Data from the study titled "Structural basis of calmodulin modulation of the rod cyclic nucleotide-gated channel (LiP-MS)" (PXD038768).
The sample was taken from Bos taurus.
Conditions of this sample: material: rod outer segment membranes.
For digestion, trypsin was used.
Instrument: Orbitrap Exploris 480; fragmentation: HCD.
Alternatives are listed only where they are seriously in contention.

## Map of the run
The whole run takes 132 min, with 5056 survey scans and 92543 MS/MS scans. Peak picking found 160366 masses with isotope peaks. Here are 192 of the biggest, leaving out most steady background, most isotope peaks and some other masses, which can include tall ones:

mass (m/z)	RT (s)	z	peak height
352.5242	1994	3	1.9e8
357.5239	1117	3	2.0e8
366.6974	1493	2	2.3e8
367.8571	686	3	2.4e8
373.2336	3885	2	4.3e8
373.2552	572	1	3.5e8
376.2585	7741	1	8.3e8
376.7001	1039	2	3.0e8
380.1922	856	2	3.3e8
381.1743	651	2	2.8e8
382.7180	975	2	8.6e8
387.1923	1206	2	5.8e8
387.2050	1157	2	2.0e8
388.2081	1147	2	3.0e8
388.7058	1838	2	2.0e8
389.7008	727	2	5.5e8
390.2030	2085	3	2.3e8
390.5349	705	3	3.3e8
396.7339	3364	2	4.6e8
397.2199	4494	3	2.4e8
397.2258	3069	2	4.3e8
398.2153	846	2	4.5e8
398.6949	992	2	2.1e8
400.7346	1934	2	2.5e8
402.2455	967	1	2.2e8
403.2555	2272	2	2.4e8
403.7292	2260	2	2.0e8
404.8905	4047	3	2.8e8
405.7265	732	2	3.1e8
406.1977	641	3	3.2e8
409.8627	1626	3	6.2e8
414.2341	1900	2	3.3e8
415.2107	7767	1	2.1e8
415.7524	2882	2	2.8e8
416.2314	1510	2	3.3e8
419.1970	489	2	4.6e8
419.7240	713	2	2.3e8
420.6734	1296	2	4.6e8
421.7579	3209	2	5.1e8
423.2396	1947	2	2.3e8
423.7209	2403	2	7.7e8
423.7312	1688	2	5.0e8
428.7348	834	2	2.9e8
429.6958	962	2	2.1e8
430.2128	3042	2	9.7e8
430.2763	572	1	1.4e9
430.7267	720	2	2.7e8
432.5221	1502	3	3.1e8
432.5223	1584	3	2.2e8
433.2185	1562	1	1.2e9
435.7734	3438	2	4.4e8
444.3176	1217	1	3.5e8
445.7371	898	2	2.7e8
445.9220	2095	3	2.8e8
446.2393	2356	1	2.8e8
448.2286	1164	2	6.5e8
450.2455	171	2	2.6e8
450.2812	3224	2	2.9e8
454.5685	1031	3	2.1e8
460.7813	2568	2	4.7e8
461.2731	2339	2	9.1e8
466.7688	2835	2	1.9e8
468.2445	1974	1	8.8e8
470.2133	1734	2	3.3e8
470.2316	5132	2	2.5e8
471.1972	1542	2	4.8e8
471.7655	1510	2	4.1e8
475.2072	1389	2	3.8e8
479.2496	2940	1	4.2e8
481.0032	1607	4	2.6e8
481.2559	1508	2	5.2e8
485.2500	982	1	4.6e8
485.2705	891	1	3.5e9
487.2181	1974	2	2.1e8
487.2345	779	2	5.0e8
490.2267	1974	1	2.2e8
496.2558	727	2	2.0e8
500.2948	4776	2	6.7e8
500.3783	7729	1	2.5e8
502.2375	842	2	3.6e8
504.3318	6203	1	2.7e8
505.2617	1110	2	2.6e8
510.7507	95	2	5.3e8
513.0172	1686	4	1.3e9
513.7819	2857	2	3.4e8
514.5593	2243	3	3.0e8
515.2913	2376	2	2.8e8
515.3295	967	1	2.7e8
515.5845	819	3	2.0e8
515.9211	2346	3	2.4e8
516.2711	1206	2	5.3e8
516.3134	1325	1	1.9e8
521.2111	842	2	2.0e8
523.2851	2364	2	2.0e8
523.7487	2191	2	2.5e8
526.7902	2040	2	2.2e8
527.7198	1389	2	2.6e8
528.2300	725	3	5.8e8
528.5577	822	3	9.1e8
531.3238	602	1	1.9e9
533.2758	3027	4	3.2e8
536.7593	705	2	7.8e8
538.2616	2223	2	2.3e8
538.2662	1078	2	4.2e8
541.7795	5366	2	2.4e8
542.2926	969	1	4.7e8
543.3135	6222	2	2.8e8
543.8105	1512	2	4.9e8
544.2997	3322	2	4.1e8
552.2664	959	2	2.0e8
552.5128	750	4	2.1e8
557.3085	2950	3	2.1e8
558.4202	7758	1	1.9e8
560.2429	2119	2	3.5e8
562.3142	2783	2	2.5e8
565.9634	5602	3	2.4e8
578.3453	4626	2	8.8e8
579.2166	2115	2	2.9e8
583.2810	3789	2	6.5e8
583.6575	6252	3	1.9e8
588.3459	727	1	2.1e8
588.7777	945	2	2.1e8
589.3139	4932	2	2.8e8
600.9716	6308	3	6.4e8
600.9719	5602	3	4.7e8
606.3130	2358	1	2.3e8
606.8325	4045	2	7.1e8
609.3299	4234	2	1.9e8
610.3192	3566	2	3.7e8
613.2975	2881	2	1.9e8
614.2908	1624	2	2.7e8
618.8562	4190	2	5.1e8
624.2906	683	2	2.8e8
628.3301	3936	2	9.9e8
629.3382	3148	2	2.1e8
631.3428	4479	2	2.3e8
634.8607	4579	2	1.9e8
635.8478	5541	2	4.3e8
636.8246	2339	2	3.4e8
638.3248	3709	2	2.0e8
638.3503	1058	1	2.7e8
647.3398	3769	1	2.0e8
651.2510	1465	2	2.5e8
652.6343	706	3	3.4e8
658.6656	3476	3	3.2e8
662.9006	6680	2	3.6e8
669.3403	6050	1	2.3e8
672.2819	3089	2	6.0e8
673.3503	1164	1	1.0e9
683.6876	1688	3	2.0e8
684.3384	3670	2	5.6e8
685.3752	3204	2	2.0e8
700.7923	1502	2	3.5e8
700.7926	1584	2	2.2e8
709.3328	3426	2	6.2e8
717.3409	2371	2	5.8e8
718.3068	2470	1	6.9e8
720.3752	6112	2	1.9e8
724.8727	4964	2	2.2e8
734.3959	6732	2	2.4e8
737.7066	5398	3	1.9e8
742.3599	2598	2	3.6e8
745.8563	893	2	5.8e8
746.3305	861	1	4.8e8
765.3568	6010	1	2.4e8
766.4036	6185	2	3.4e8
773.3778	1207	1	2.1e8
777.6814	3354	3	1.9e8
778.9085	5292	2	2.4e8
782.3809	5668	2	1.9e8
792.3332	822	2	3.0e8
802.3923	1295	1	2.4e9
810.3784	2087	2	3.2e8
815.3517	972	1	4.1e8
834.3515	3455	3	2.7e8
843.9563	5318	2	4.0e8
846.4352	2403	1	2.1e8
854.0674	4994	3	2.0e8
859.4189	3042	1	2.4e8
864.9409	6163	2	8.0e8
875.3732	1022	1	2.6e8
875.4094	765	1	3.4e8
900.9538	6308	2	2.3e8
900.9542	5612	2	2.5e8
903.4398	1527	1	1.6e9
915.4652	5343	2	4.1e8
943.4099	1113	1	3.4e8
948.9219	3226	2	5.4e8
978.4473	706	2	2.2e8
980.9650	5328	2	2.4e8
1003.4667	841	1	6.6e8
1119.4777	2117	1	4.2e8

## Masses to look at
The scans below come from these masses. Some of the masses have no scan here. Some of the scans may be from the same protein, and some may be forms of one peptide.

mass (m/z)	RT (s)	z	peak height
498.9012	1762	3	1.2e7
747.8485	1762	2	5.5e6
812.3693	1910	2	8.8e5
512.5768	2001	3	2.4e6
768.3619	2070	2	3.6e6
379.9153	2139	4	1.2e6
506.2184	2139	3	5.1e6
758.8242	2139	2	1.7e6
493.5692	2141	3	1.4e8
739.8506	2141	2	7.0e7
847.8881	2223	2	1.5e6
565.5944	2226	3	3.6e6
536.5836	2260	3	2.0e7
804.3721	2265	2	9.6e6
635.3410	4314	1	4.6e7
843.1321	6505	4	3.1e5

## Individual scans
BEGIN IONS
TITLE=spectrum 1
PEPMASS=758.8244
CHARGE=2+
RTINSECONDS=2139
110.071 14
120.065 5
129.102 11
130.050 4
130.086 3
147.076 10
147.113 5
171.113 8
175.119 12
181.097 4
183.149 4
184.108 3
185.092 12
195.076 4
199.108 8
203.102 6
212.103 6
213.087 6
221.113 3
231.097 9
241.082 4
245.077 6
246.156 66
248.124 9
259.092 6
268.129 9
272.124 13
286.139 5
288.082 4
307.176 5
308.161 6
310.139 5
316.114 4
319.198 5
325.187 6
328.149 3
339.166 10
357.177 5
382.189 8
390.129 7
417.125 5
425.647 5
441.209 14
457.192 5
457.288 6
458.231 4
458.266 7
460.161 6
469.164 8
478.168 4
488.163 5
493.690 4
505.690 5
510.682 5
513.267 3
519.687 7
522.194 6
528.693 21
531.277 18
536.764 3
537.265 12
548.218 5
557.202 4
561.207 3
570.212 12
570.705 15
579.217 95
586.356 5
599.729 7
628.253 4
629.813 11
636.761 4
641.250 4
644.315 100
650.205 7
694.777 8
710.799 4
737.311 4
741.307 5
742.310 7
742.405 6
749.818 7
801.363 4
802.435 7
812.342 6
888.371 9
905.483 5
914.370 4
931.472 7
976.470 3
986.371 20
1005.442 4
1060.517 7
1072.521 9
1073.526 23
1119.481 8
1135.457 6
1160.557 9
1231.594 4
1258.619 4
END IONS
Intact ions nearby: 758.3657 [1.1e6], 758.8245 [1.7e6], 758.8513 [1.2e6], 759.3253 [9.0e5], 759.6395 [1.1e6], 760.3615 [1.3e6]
Fragment ions: y1+ (147.11) | y3+ (319.20) | y5+ (531.28) | y10+ (1135.46) | y11++ (636.76) | b3+ (382.19) | b8+ (986.37) | b8++ (493.69) | b10++ (599.73) | y1-H2O+ (129.10) | y1-NH3+ (130.09) | y5-H2O+ (513.27) | y11-NH3++ (628.25) | b11-H2O++ (641.25) | p-H2O++ (749.82) | imm H (110.07)
Possible sequences:
- LMHPQPEDPDTAK, carrying a calcium ion in place of two protons (+37.947 Da) at an undetermined site, probability 40%

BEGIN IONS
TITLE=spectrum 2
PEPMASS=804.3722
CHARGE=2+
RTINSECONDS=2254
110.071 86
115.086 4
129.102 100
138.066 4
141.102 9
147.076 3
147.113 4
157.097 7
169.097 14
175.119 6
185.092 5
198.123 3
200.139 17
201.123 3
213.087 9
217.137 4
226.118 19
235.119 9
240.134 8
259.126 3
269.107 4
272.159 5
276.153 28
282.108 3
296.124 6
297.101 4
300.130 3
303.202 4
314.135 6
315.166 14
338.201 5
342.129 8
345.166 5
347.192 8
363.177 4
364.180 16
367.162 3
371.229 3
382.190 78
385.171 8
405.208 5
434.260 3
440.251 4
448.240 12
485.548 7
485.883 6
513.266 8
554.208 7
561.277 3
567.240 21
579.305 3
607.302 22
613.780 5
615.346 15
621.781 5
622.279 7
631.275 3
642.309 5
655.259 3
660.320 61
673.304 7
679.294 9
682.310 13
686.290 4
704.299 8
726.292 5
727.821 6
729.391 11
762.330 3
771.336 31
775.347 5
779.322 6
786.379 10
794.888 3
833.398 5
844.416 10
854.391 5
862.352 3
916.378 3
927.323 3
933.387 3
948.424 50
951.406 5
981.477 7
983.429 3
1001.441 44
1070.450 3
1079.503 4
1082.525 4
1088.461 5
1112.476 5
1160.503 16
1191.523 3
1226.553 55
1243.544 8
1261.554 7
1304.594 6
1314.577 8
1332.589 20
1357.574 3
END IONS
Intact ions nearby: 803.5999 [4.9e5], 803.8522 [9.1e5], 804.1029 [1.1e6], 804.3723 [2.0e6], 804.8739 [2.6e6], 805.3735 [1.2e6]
Fragment ions: y2+ (276.15) | y3+ (347.19) | y4+ (448.24) | y6+ (660.32) | y7+ (775.35) | y9+ (1001.44) | y11+ (1226.55) | y11++ (613.78) | y12++ (682.31) | b3+ (382.19) | b5+ (607.30) | b7+ (833.40) | b8+ (948.42) | b10+ (1160.50) | b11+ (1261.55) | b11++ (631.28) | b12+ (1332.59) | y2-NH3+ (259.13) | y6-H2O+ (642.31) | y9-H2O+ (983.43) | y10-NH3+ (1112.48) | y12-H2O++ (673.30) | b3-H2O+ (364.18) | b11-H2O+ (1243.54) | b11-H2O++ (622.28) | b12-H2O+ (1314.58) | a2+ (217.14) | a5+ (579.31) | a12+ (1304.59) | int DP-CO (185.09) | int PQ-CO (198.12) | int AK (200.14) | int DP (213.09) | int PQ (226.12) | int HP (235.12) | int MH (269.11) | int PDT-H2O (296.12) | int PDT (314.14) | int PED (342.13) | int HPQ (363.18) | int PDTA (385.17) | int PDTAK (513.27) | int PEDPD (554.21) | int PQPED (567.24) | int PEDPDT (655.26) | imm H (110.07)
Possible sequences:
- LMHPQPEDPDTAKE, probability 99%

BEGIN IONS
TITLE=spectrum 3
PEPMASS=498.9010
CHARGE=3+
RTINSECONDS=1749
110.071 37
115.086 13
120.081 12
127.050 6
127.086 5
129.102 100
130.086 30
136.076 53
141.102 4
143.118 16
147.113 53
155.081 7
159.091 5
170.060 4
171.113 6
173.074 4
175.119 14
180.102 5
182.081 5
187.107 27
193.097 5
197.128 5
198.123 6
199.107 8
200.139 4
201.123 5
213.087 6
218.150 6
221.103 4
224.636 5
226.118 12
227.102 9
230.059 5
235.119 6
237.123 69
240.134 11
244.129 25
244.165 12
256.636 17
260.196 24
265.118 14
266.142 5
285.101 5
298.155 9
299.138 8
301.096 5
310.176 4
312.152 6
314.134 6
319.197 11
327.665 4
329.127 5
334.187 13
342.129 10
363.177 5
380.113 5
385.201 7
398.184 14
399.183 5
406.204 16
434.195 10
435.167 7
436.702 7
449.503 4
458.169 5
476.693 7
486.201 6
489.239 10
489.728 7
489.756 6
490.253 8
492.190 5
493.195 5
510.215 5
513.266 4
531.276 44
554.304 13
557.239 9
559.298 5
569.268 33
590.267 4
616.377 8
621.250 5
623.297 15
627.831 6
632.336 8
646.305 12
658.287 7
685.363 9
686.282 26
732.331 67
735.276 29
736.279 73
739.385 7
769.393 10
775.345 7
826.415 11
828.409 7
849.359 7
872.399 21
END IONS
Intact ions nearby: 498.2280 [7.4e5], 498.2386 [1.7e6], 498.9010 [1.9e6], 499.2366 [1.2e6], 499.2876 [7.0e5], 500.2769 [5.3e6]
Fragment ions: y1+ (147.11) | y2+ (218.15) | y3+ (319.20) | y5+ (531.28) | y5++ (266.14) | y6+ (646.31) | y7+ (775.35) | y8+ (872.40) | y8++ (436.70) | b3+ (398.18) | b5+ (623.30) | b5++ (312.15) | y1-H2O+ (129.10) | y1-NH3+ (130.09) | y2-H2O+ (200.14) | y2-NH3+ (201.12) | y5-H2O+ (513.27) | b2-CH4SO+ (197.13) | b3-CH4SO+ (334.19) | b5-CH4SO+ (559.30) | int PDT (314.13) | int PED (342.13) | int HPQ (363.18) | int M(+15.99)HPQ (510.22) | imm H (110.07)
Possible sequences:
- LM(+15.99)HPQPEDPDTAK, probability 99%

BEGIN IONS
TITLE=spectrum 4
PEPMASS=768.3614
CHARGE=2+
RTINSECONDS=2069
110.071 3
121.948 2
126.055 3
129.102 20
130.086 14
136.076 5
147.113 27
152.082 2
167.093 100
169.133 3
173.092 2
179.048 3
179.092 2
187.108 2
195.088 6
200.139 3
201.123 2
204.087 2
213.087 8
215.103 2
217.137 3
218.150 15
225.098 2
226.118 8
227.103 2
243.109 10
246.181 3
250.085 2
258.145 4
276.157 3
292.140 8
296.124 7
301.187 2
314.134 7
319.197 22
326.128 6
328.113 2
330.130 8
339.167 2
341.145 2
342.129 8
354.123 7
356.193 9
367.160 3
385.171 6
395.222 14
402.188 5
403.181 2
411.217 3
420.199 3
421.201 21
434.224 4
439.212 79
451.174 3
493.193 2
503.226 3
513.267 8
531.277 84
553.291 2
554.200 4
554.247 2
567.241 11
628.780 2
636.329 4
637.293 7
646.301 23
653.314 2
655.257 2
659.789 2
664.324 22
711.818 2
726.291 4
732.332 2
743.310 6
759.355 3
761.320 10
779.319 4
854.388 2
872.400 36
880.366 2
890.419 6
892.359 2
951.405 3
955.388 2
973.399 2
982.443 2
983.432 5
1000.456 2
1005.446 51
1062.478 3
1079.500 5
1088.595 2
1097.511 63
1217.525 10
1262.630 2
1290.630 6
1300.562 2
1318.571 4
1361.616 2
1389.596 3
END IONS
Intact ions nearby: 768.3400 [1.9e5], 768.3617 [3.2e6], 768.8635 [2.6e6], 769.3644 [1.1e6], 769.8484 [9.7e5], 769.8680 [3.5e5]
Against scan 3, the neutral mass is about 41.03 Da heavier. The peaks in common include that scan's y1+, y2+, y3+, y5+, y6+ and y8+. Shifted by that mass: scan 3's b3+ to 439.21, b5+ to 664.32.
Fragment ions: y1+ (147.11) | y2+ (218.15) | y3+ (319.20) | y4+ (434.22) | y5+ (531.28) | y6+ (646.30) | y8+ (872.40) | y9+ (1000.46) | y10+ (1097.51) | y12++ (711.82) | b3+ (439.21) | b5+ (664.32) | b7+ (890.42) | b8+ (1005.45) | b8++ (503.23) | b10+ (1217.53) | b11+ (1318.57) | b11++ (659.79) | y1-H2O+ (129.10) | y1-NH3+ (130.09) | y2-H2O+ (200.14) | y2-NH3+ (201.12) | y3-H2O+ (301.19) | y5-H2O+ (513.27) | y8-H2O+ (854.39) | y9-H2O+ (982.44) | y9-NH3+ (983.43) | y10-H2O+ (1079.50) | y11-H2O++ (637.29) | b3-H2O+ (421.20) | b11-H2O+ (1300.56) | a2+ (217.14) | a3+ (411.22) | a5+ (636.33) | p-H2O++ (759.36) | int TA (173.09) | int DP (213.09) | int PQ (226.12) | int PE (227.10) | int H(+57.02)P (292.14) | int PDT-H2O (296.12) | int PDT (314.13) | int MH(+57.02) (326.13) | int DPD (328.11) | int PED (342.13) | int PDTA (385.17) | int H(+57.02)PQ (420.20) | int PQPED (567.24) | int PEDPDT (655.26) | imm H (110.07)
Possible sequences:
- LMH(+57.02)PQPEDPDTAK, probability 70%

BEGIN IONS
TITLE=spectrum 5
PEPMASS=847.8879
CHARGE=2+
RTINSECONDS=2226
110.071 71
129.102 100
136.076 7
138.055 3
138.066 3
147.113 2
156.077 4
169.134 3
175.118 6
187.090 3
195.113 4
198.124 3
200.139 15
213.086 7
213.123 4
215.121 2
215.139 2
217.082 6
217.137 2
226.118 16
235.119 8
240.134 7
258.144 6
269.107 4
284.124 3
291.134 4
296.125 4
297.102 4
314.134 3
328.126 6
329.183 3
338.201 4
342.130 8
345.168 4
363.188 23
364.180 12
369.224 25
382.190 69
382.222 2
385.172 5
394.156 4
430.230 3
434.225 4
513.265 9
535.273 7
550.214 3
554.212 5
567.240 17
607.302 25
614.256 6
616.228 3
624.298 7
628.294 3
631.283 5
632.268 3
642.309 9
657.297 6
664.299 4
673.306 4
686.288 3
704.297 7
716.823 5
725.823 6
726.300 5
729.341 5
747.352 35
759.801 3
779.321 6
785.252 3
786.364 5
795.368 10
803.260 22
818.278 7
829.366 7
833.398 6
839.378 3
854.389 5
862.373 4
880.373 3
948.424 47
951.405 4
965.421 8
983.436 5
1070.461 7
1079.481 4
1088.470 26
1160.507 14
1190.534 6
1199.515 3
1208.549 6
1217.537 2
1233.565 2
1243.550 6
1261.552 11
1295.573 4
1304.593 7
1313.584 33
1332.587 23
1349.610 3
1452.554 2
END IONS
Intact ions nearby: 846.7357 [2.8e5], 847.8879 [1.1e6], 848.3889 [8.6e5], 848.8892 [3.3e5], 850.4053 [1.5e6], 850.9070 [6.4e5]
Against scan 2, the neutral mass is about 87.03 Da heavier. Recurring here: that scan's b3+, b5+, b7+, b8+, b10+, b11+, b11++ and b12+. Shifted by that mass: that scan's y2+ to 363.19 (y3+ here), y3+ to 434.23 (y4+ here), y4+ to 535.27 (y5+ here), y6+ to 747.35 (y7+ here), y7+ to 862.37 (y8+ here).
Fragment ions: y3+ (363.19) | y4+ (434.23) | y5+ (535.27) | y7+ (747.35) | y8+ (862.37) | y10+ (1088.47) | y12+ (1313.58) | y12++ (657.30) | y13++ (725.82) | b3+ (382.19) | b5+ (607.30) | b7+ (833.40) | b8+ (948.42) | b10+ (1160.51) | b11+ (1261.55) | b11++ (631.28) | b12+ (1332.59) | b14++ (795.37) | y2-H2O+ (217.08) | y7-H2O+ (729.34) | y10-H2O+ (1070.46) | y11-NH3+ (1199.52) | y12-H2O+ (1295.57) | y13-H2O++ (716.82) | b3-H2O+ (364.18) | b11-H2O+ (1243.55) | b14-H2O++ (786.36) | a2+ (217.14) | a12+ (1304.59) | p-NH3++ (839.38) | int PQ-CO (198.12) | int AK (200.14) | int DP (213.09) | int PQ (226.12) | int HP (235.12) | int KE-H2O (240.13) | int KE (258.14) | int MH (269.11) | int PDT-H2O (296.13) | int PDT (314.13) | int AKE (329.18) | int PED (342.13) | int PDTA (385.17) | int TAKE (430.23) | int PDTAK (513.27) | int PEDPD (554.21) | int PQPED (567.24) | int PDTAKE (642.31) | imm H (110.07)
Possible sequences:
- LMHPQPEDPDTAKES, probability 99%

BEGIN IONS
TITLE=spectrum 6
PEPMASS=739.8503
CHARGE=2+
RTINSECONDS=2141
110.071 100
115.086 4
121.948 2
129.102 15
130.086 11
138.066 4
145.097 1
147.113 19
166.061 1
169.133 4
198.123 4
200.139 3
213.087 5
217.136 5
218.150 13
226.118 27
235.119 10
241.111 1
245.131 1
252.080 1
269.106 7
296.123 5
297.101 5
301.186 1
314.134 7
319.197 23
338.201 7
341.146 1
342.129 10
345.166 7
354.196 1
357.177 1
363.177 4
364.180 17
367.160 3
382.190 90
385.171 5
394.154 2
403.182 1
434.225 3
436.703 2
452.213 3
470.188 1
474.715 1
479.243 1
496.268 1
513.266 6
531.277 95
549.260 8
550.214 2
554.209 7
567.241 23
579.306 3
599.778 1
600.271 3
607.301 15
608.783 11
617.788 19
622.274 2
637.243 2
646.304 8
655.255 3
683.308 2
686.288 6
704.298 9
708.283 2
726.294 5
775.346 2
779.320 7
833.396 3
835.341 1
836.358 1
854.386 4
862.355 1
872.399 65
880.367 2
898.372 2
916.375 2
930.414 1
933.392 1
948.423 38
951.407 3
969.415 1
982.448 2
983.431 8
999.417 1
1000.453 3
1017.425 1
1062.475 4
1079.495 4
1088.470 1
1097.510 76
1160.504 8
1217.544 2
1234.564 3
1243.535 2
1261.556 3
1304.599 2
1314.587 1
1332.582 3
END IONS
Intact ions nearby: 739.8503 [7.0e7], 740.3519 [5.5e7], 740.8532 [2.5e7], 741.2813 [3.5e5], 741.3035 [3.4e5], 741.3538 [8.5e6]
Relative to scan 3, the neutral mass is about 16.00 Da lighter. Shared peaks include that scan's y1+, y2+, y3+, y5+, y6+, y7+, y8+ and y8++. Shifted by that mass: scan 3's b3+ to 382.19, b5+ to 607.30.
Fragment ions: y1+ (147.11) | y2+ (218.15) | y3+ (319.20) | y4+ (434.23) | y5+ (531.28) | y6+ (646.30) | y7+ (775.35) | y8+ (872.40) | y8++ (436.70) | y9+ (1000.45) | y10+ (1097.51) | y10++ (549.26) | y11+ (1234.56) | y11++ (617.79) | y12++ (683.31) | b2+ (245.13) | b3+ (382.19) | b4+ (479.24) | b5+ (607.30) | b7+ (833.40) | b8+ (948.42) | b8++ (474.72) | b10+ (1160.50) | b11+ (1261.56) | b12+ (1332.58) | y1-H2O+ (129.10) | y1-NH3+ (130.09) | y2-H2O+ (200.14) | y3-H2O+ (301.19) | y5-H2O+ (513.27) | y8-H2O+ (854.39) | y9-H2O+ (982.45) | y9-NH3+ (983.43) | y10-H2O+ (1079.50) | y11-NH3+ (1217.54) | y11-H2O++ (608.78) | b3-H2O+ (364.18) | b8-H2O+ (930.41) | b11-H2O+ (1243.54) | b11-H2O++ (622.27) | b12-H2O+ (1314.59) | a2+ (217.14) | a3+ (354.20) | a5+ (579.31) | a12+ (1304.60) | int PQ-CO (198.12) | int DP (213.09) | int PQ (226.12) | int HP (235.12) | int MH-CO (241.11) | int MH (269.11) | int PDT-H2O (296.12) | int PDT (314.13) | int PED (342.13) | int HPQ (363.18) | int PDTA (385.17) | int PQPE (452.21) | int QPED (470.19) | int PEDPD (554.21) | int PQPED (567.24) | int PEDPDT (655.26) | imm H (110.07)
Possible sequences:
- LMHPQPEDPDTAK, probability 99%

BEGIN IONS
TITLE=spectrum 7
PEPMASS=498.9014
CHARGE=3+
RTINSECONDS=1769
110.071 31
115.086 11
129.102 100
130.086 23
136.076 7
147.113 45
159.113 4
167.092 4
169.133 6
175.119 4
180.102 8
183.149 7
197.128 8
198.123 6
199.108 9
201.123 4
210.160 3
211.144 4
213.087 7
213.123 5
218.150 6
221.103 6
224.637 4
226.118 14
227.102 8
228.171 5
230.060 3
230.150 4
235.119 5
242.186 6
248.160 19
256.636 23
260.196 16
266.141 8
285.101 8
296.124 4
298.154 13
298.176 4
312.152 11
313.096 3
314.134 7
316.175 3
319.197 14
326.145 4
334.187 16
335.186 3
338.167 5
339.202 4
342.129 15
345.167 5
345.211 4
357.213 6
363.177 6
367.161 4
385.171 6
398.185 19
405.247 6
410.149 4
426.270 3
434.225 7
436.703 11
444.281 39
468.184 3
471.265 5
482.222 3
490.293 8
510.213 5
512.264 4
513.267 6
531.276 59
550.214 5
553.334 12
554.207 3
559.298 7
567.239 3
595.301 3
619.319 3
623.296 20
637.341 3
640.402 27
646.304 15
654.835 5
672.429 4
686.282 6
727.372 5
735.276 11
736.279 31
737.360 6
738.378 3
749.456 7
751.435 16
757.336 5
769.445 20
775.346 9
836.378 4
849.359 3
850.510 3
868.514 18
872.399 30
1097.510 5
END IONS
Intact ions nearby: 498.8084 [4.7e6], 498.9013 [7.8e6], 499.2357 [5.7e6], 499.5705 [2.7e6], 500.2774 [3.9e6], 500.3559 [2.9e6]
Same precursor as scan 3 and at about the same time. Shared peaks include that scan's y2+, y3+, y5+, y5++, y6+, y7+, y8+ and y8++.
Fragment ions: y1+ (147.11) | y2+ (218.15) | y3+ (319.20) | y4+ (434.23) | y5+ (531.28) | y5++ (266.14) | y6+ (646.30) | y7+ (775.35) | y8+ (872.40) | y8++ (436.70) | y10+ (1097.51) | b3+ (398.19) | b5+ (623.30) | b5++ (312.15) | y1-H2O+ (129.10) | y1-NH3+ (130.09) | y2-NH3+ (201.12) | y5-H2O+ (513.27) | y7-H2O+ (757.34) | b2-CH4SO+ (197.13) | b3-CH4SO+ (334.19) | b5-CH4SO+ (559.30) | a5+ (595.30) | int PDT-H2O (296.12) | int PDT (314.13) | int PED (342.13) | int HPQ (363.18) | int PDTA (385.17) | int M(+15.99)HPQ (510.21) | int PEDPD (554.21) | int PQPED (567.24) | imm H (110.07)
Possible sequences:
- LM(+15.99)HPQPEDPDTAK, probability 99%
Likely also present: KVEPVPVTK (2+, m/z 498.81): b2+ (228.17) | y2+ (248.16) | b3+ (357.21) | y4+ (444.28) | b5+ (553.33) | y6+ (640.40) | b7+ (749.46) | y7+ (769.45) | y8+ (868.51)

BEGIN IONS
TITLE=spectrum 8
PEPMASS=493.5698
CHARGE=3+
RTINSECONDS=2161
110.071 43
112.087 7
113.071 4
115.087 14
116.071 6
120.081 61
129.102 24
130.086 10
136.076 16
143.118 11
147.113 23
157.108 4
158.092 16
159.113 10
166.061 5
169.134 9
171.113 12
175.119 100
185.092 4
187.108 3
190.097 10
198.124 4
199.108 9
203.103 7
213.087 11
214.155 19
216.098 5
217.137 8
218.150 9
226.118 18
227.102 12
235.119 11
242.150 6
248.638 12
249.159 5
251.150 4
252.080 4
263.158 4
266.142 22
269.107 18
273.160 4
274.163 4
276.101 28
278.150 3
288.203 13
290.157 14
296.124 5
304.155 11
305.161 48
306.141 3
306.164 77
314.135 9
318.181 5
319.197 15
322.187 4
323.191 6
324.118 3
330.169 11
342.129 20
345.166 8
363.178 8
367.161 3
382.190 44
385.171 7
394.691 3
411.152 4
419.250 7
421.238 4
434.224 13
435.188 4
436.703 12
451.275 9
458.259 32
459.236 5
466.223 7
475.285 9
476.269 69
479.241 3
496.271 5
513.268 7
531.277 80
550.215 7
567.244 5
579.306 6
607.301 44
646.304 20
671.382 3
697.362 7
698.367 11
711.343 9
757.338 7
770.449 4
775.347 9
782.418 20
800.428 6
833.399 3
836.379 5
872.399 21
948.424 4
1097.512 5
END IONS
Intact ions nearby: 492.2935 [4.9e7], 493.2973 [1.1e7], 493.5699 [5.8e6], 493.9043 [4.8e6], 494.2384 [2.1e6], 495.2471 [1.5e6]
The same neutral mass as scan 6, in a different charge state and at about the same time. Recurring here: that scan's y3+, y4+, y5+, y6+, y7+, y8+, y8++ and y10+.
Fragment ions: y1+ (147.11) | y2+ (218.15) | y3+ (319.20) | y4+ (434.22) | y5+ (531.28) | y5++ (266.14) | y6+ (646.30) | y7+ (775.35) | y8+ (872.40) | y8++ (436.70) | y10+ (1097.51) | b3+ (382.19) | b4+ (479.24) | b5+ (607.30) | b5++ (304.16) | b7+ (833.40) | b8+ (948.42) | y1-H2O+ (129.10) | y1-NH3+ (130.09) | y5-H2O+ (513.27) | y7-H2O+ (757.34) | a2+ (217.14) | a5+ (579.31) | int PDT-H2O (296.12) | int PDT (314.14) | int PED-H2O (324.12) | int PED (342.13) | int HPQ (363.18) | int PDTA (385.17) | int PQPED (567.24) | imm H (110.07)
Possible sequences:
- LMHPQPEDPDTAK, probability 99%

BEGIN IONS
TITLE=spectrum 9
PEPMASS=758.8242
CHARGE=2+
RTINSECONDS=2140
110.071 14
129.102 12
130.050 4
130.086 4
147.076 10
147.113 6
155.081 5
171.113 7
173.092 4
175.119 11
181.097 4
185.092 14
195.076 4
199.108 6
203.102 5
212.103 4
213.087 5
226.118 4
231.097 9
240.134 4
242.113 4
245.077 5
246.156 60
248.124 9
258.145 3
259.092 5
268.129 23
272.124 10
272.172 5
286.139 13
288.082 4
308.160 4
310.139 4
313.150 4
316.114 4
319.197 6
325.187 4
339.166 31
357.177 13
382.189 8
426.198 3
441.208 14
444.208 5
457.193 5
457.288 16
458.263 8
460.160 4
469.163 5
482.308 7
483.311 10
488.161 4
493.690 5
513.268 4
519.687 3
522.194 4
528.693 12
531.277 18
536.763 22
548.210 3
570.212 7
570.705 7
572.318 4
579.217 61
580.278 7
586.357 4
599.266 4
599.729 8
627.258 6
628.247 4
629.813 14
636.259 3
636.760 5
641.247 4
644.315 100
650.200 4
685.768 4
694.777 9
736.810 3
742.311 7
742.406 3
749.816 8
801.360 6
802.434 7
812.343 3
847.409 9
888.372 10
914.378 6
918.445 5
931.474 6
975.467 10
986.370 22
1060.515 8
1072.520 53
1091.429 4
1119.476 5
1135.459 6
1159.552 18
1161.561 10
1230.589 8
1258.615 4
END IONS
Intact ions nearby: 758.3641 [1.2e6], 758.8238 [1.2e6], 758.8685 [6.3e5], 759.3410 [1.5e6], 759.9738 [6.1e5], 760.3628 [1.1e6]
Fragment ions: y1+ (147.11) | y3+ (319.20) | y5+ (531.28) | y10+ (1135.46) | y11++ (636.76) | b3+ (382.19) | b8+ (986.37) | b8++ (493.69) | b10++ (599.73) | b12++ (685.77) | y1-H2O+ (129.10) | y1-NH3+ (130.09) | y5-H2O+ (513.27) | y11-NH3++ (628.25) | b11-H2O++ (641.25) | p-H2O++ (749.82) | imm H (110.07)
Possible sequences:
- LMHPQPEDPDTAK + a calcium ion in place of two protons (+37.947 Da) (site open), probability 35%

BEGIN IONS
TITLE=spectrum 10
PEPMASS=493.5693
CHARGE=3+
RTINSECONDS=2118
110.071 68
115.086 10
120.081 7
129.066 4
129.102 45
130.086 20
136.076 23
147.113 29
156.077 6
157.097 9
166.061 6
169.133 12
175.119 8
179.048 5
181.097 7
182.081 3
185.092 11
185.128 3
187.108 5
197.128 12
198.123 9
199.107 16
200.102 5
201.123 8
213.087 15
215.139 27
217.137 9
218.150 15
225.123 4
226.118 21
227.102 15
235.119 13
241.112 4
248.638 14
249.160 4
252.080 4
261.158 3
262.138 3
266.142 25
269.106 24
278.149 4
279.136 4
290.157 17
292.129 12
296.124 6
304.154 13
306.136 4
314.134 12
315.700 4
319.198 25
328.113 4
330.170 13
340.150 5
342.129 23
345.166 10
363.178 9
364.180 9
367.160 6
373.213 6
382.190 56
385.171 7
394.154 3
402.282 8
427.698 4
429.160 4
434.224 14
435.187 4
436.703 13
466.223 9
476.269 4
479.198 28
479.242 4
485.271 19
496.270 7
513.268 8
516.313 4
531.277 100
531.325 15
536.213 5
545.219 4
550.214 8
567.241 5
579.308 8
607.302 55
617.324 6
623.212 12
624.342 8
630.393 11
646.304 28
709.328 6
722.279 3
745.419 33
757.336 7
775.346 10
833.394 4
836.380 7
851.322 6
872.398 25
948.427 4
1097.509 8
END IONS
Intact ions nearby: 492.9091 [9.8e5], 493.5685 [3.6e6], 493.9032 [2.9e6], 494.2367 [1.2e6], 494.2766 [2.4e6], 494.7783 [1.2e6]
Same neutral mass as scan 6, at another charge and at about the same time. Recurring here: scan 6's y3+, y4+, y5+, y6+, y7+, y8+, y8++ and y10+.
Fragment ions: y1+ (147.11) | y2+ (218.15) | y3+ (319.20) | y4+ (434.22) | y5+ (531.28) | y5++ (266.14) | y6+ (646.30) | y7+ (775.35) | y8+ (872.40) | y8++ (436.70) | y10+ (1097.51) | b3+ (382.19) | b4+ (479.24) | b5+ (607.30) | b5++ (304.15) | b7+ (833.39) | b8+ (948.43) | y1-H2O+ (129.10) | y1-NH3+ (130.09) | y2-NH3+ (201.12) | y5-H2O+ (513.27) | y7-H2O+ (757.34) | y8-H2O++ (427.70) | b3-H2O+ (364.18) | a2+ (217.14) | a5+ (579.31) | int DP-CO (185.09) | int PQ-CO (198.12) | int PE-CO (199.11) | int DP (213.09) | int PQ (226.12) | int PE (227.10) | int HP (235.12) | int MH-CO (241.11) | int MH (269.11) | int PDT-H2O (296.12) | int PDT (314.13) | int DPD (328.11) | int PED (342.13) | int HPQ (363.18) | int PDTA (385.17) | int DPDT (429.16) | int PQPED (567.24) | imm H (110.07)
Possible sequences:
- LMHPQPEDPDTAK, probability 99%
Likely also present: EIDVEVRK (2+, m/z 494.28): y3+ (402.28) | y4+ (531.33) | y5+ (630.39) | y6+ (745.42)

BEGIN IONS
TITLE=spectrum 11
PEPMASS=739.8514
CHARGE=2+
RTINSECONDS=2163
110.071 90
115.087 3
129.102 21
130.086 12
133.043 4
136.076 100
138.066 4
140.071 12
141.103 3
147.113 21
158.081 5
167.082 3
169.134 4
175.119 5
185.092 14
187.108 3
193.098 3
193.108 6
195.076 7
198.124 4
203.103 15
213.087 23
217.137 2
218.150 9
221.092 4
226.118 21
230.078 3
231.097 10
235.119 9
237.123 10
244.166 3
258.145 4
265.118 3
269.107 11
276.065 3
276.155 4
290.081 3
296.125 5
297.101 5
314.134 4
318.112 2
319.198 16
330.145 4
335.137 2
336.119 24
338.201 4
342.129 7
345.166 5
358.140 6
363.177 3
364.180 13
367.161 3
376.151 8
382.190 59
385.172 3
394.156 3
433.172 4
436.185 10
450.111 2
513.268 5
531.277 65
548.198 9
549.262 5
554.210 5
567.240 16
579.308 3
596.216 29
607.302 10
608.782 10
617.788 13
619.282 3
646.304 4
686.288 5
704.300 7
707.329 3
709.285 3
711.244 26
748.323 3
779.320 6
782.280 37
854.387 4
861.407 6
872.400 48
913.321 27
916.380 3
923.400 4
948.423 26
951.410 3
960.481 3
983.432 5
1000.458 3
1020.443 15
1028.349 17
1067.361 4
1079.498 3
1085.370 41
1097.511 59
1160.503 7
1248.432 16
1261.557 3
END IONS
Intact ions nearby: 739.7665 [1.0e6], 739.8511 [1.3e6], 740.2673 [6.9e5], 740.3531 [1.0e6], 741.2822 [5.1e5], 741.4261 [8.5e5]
Same neutral mass as scan 8, at another charge and at about the same time. Recurring here: that scan's b8+, y1+, y2+, y3+, y5+, y6+, y8+ and y10+.
Fragment ions: y1+ (147.11) | y2+ (218.15) | y3+ (319.20) | y5+ (531.28) | y6+ (646.30) | y8+ (872.40) | y9+ (1000.46) | y10+ (1097.51) | y10++ (549.26) | y11++ (617.79) | b3+ (382.19) | b5+ (607.30) | b8+ (948.42) | b10+ (1160.50) | b11+ (1261.56) | y1-H2O+ (129.10) | y1-NH3+ (130.09) | y5-H2O+ (513.27) | y8-H2O+ (854.39) | y9-NH3+ (983.43) | y10-H2O+ (1079.50) | y11-H2O++ (608.78) | b3-H2O+ (364.18) | a2+ (217.14) | a5+ (579.31) | int DP-CO (185.09) | int PQ-CO (198.12) | int DP (213.09) | int PQ (226.12) | int HP (235.12) | int MH (269.11) | int PDT-H2O (296.13) | int PDT (314.13) | int PED (342.13) | int HPQ (363.18) | int PDTA (385.17) | int PEDPD (554.21) | int PQPED (567.24) | imm H (110.07)
Possible sequences:
- LMHPQPEDPDTAK, probability 99%

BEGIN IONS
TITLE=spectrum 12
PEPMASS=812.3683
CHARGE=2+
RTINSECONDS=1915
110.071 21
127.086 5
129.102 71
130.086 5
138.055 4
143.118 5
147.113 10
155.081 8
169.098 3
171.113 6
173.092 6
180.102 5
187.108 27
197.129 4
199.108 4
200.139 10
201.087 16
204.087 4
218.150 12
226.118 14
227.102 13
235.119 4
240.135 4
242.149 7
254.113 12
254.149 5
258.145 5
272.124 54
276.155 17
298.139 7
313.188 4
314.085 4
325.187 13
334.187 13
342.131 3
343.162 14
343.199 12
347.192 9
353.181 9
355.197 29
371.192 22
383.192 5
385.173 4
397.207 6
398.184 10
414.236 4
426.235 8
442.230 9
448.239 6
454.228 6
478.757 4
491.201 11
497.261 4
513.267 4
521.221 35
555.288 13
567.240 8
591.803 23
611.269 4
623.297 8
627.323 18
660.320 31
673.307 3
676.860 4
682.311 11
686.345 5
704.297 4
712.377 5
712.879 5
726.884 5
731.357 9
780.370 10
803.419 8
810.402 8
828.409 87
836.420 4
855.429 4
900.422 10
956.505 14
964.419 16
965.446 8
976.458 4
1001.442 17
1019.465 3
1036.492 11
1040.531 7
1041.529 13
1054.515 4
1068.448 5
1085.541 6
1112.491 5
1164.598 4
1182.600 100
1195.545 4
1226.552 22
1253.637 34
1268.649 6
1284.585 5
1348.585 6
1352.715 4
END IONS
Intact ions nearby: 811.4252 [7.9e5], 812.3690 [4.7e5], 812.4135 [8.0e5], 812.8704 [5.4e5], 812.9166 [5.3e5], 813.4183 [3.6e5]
Against scan 2, the neutral mass is about 15.99 Da heavier. The peaks in common include scan 2's y2+, y3+, y4+, y6+, y9+, y11+ and y12++. Shifted by that mass: that scan's b3+ to 398.18, b5+ to 623.30, b8+ to 964.42, b12+ to 1348.59.
Fragment ions: y2+ (276.16) | y3+ (347.19) | y4+ (448.24) | y6+ (660.32) | y9+ (1001.44) | y11+ (1226.55) | y12++ (682.31) | b3+ (398.18) | b5+ (623.30) | b8+ (964.42) | b12+ (1348.59) | y2-H2O+ (258.15) | y12-H2O++ (673.31) | b2-CH4SO+ (197.13) | b3-CH4SO+ (334.19) | b8-CH4SO+ (900.42) | b12-CH4SO+ (1284.59) | p-CH4SO++ (780.37) | imm H (110.07)
Possible sequences:
- LM(+15.99)HPQPEDPDTAKE, probability 99%

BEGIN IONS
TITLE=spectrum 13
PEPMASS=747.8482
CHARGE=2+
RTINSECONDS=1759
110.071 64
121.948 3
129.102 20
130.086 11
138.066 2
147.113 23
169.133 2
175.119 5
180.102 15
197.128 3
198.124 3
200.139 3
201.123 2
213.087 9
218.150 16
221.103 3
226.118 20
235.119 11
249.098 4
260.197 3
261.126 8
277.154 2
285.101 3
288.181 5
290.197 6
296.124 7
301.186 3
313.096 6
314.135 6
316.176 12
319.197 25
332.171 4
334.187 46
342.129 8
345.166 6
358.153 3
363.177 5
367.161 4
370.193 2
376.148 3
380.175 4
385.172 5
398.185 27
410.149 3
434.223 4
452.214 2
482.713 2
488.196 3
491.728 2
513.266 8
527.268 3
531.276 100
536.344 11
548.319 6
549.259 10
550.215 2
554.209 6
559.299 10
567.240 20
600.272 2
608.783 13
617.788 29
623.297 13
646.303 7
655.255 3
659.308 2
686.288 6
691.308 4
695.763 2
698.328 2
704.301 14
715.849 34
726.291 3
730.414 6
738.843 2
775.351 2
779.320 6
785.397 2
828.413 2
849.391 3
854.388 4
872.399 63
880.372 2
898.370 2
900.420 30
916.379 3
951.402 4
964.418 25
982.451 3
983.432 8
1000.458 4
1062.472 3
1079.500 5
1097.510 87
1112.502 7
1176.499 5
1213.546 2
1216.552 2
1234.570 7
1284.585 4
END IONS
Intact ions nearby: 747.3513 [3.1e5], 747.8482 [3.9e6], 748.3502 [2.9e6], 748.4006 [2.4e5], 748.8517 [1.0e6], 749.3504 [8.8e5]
The same neutral mass as scan 7, at another charge and at about the same time. Recurring here: scan 7's y2+, y3+, y4+, y5+, y6+, y7+, y8+ and y10+.
Fragment ions: y1+ (147.11) | y2+ (218.15) | y3+ (319.20) | y4+ (434.22) | y5+ (531.28) | y6+ (646.30) | y7+ (775.35) | y8+ (872.40) | y9+ (1000.46) | y10+ (1097.51) | y10++ (549.26) | y11+ (1234.57) | y11++ (617.79) | y12++ (691.31) | b2+ (261.13) | b3+ (398.19) | b5+ (623.30) | b7+ (849.39) | b8+ (964.42) | b8++ (482.71) | b10+ (1176.50) | y1-H2O+ (129.10) | y1-NH3+ (130.09) | y2-H2O+ (200.14) | y2-NH3+ (201.12) | y3-H2O+ (301.19) | y5-H2O+ (513.27) | y8-H2O+ (854.39) | y9-H2O+ (982.45) | y9-NH3+ (983.43) | y9-H2O++ (491.73) | y10-H2O+ (1079.50) | y11-H2O+ (1216.55) | y11-H2O++ (608.78) | y12-CH4SO++ (659.31) | b2-CH4SO+ (197.13) | b3-CH4SO+ (334.19) | b3-H2O+ (380.18) | b5-CH4SO+ (559.30) | b7-CH4SO+ (785.40) | b8-CH4SO+ (900.42) | b10-CH4SO+ (1112.50) | b11-CH4SO+ (1213.55) | b12-CH4SO+ (1284.59) | a3+ (370.19) | p-CH4SO++ (715.85) | p-H2O++ (738.84) | int PQ-CO (198.12) | int DP (213.09) | int PQ (226.12) | int HP (235.12) | int M(+15.99)H (285.10) | int PDT-H2O (296.12) | int PDT (314.14) | int PED (342.13) | int HPQ (363.18) | int PDTA (385.17) | int PQPE (452.21) | int PEDPD (554.21) | int PQPED (567.24) | int PEDPDT (655.26) | imm H (110.07)
Possible sequences:
- LM(+15.99)HPQPEDPDTAK, probability 99%

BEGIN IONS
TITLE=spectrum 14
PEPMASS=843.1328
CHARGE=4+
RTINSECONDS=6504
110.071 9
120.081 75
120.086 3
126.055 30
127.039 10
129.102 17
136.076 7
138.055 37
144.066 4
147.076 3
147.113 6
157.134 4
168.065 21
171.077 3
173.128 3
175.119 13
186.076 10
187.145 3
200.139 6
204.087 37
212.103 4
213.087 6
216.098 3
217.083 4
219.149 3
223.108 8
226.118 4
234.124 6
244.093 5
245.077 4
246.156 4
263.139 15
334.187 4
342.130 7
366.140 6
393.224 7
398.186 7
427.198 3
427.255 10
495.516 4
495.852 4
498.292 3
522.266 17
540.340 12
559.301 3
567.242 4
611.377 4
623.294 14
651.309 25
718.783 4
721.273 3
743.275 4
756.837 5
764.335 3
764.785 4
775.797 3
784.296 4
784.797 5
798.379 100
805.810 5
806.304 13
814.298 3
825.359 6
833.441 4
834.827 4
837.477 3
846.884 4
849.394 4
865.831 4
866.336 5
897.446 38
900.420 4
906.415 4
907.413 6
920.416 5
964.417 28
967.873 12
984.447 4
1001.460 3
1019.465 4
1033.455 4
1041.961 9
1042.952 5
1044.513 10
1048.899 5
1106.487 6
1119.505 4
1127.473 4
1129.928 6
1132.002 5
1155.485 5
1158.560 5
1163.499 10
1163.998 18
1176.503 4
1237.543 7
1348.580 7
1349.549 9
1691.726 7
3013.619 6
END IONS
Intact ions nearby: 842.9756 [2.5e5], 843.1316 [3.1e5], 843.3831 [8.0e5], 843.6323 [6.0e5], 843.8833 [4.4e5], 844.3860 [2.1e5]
Compared with scan 12, this peptide measures about 1745.78 Da heavier. Recurring here: scan 12's b3+, b5+, b8+ and b12+.
Fragment ions: y1+ (175.12) | y2+ (246.16) | y3+ (393.22) | y4+ (522.27) | y5+ (651.31) | y6+ (798.38) | y7+ (897.45) | y8+ (1044.51) | y9+ (1158.56) | b3+ (398.19) | b5+ (623.29) | b7+ (849.39) | b8+ (964.42) | b10+ (1176.50) | b12+ (1348.58) | b15++ (846.88) | b16++ (920.42) | b17++ (984.45) | b18++ (1041.96) | b19++ (1106.49) | b20++ (1163.50) | y12-H2O++ (756.84) | b3-CH4SO+ (334.19) | b5-CH4SO+ (559.30) | b8-CH4SO+ (900.42) | b18-NH3++ (1033.46) | int AK (200.14) | int DP (213.09) | int QD-CO (216.10) | int DT (217.08) | int PQ (226.12) | int QD (244.09) | int ED (245.08) | int PED (342.13) | int PQPED (567.24) | imm H (110.07) | imm F (120.08) | b20++ M+1 (1164.00)
Possible sequences:
- LM(+15.99)HPQPEDPDTAKESFQDENFVFEEFAR, probability 98%

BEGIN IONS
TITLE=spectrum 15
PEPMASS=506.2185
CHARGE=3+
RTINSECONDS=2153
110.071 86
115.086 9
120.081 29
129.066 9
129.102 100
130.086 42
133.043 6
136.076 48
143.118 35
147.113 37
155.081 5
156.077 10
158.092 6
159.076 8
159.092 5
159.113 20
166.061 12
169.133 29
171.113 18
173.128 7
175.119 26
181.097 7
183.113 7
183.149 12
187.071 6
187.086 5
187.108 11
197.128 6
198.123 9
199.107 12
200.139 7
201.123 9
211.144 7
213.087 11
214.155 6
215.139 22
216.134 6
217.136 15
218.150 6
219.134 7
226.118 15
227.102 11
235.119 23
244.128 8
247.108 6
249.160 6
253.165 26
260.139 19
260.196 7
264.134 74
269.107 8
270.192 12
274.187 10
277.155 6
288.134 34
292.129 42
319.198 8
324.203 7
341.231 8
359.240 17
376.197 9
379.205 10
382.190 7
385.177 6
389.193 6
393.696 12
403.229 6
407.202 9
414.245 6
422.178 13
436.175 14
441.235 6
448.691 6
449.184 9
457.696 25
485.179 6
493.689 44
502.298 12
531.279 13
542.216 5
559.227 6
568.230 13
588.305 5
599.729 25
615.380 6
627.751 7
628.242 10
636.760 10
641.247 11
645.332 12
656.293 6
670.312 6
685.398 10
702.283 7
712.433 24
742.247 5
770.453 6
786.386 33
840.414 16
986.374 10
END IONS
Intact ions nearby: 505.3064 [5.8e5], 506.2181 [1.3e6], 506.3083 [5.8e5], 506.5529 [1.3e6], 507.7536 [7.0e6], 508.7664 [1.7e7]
Compared with scan 11, the neutral mass is about 37.95 Da heavier. The peaks in common include that scan's b3+, y1+, y2+, y3+ and y5+. Moved by the same mass, divided by the ion's charge: that scan's b8+ to 986.37, y10++ to 568.23, y11++ to 636.76.
Fragment ions: y1+ (147.11) | y2+ (218.15) | y3+ (319.20) | y5+ (531.28) | y10++ (568.23) | y11++ (636.76) | y12++ (702.28) | b3+ (382.19) | b7++ (436.18) | b8+ (986.37) | b8++ (493.69) | b9++ (542.22) | b10++ (599.73) | y1-H2O+ (129.10) | y1-NH3+ (130.09) | y2-H2O+ (200.14) | y2-NH3+ (201.12) | y10-H2O++ (559.23) | y11-H2O++ (627.75) | y11-NH3++ (628.24) | b8-NH3++ (485.18) | b11-H2O++ (641.25) | a2+ (217.14) | imm H (110.07)
Possible sequences:
- LMHPQPEDPDTAK with a calcium ion in place of two protons (+37.947 Da); the site is not settled, probability 90%

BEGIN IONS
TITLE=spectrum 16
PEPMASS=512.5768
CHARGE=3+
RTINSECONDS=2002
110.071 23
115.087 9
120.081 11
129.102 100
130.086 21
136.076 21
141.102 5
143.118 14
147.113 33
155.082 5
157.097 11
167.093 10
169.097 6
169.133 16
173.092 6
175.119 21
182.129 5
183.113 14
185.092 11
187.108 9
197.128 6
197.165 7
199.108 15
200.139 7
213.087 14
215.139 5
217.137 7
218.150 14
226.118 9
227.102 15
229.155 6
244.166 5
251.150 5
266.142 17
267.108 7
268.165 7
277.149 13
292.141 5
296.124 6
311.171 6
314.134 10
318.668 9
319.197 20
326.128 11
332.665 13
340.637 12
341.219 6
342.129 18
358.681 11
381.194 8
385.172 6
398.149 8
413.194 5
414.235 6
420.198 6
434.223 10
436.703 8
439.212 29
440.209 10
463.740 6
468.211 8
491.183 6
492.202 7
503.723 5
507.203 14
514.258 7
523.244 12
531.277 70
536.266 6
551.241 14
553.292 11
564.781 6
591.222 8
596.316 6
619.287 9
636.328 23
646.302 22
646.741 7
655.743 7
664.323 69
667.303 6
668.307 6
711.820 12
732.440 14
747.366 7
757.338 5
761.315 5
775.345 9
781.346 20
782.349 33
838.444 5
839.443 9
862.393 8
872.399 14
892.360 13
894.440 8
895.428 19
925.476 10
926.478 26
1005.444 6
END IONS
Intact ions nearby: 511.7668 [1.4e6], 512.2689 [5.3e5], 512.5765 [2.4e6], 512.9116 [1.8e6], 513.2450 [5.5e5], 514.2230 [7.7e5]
Compared with scan 11, the neutral mass is about 57.02 Da heavier. The peaks in common include that scan's y1+, y2+, y3+, y5+, y6+ and y8+. Shifted by that mass: that scan's b3+ to 439.21, b5+ to 664.32, b8+ to 1005.44.
Fragment ions: y1+ (147.11) | y2+ (218.15) | y3+ (319.20) | y4+ (434.22) | y5+ (531.28) | y5++ (266.14) | y6+ (646.30) | y7+ (775.35) | y8+ (872.40) | y8++ (436.70) | y12++ (711.82) | b3+ (439.21) | b4+ (536.27) | b5+ (664.32) | b5++ (332.67) | b6++ (381.19) | b8+ (1005.44) | y1-H2O+ (129.10) | y1-NH3+ (130.09) | y2-H2O+ (200.14) | y7-H2O+ (757.34) | a2+ (217.14) | a5+ (636.33) | int PDT-H2O (296.12) | int PDT (314.13) | int PED (342.13) | int PDTA (385.17) | int H(+57.02)PQ (420.20) | int MH(+57.02)PQ (551.24) | imm H (110.07)
Possible sequences:
- LMH(+57.02)PQPEDPDTAK, probability 55%
- (+57.02)-LMHPQPEDPDTAK, probability 15%
Too few site-determining ions to place the modification firmly.

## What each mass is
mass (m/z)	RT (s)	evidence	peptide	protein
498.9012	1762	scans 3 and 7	LM(+15.99)HPQPEDPDTAK	SAG
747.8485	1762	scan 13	LM(+15.99)HPQPEDPDTAK	SAG
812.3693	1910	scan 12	LM(+15.99)HPQPEDPDTAKE	SAG
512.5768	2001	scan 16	LMH(+57.02)PQPEDPDTAK (uncertain)	SAG, if the peptide is right
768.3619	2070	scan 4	LMH(+57.02)PQPEDPDTAK (uncertain)	SAG, if the peptide is right
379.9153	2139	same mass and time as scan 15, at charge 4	LMHPQPEDPDTAK, carrying a calcium ion in place of two protons (+37.947 Da) at an undetermined site	SAG
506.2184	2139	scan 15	LMHPQPEDPDTAK with a calcium ion in place of two protons (+37.947 Da); the site is not settled	SAG
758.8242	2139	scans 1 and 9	LMHPQPEDPDTAK with a calcium ion in place of two protons (+37.947 Da) (unlocalised) (only a guess)	SAG, if the peptide is right
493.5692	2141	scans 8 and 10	LMHPQPEDPDTAK	SAG
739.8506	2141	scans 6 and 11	LMHPQPEDPDTAK	SAG
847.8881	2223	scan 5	LMHPQPEDPDTAKES	SAG
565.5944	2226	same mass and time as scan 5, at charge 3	LMHPQPEDPDTAKES	SAG
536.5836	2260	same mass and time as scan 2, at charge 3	LMHPQPEDPDTAKE	SAG
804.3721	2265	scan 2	LMHPQPEDPDTAKE	SAG
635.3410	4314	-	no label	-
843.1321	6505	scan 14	LM(+15.99)HPQPEDPDTAKESFQDENFVFEEFAR	SAG

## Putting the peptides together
- Scans 2, 3, 5, 6, 7, 8, 10, 11, 12, 13, 14 and 15: 4 peptides of S-arrestin (SAG, P08168). These scans cover residues 355-382 of its 404 residues. Scans 1, 4, 9 and 16 may belong here too.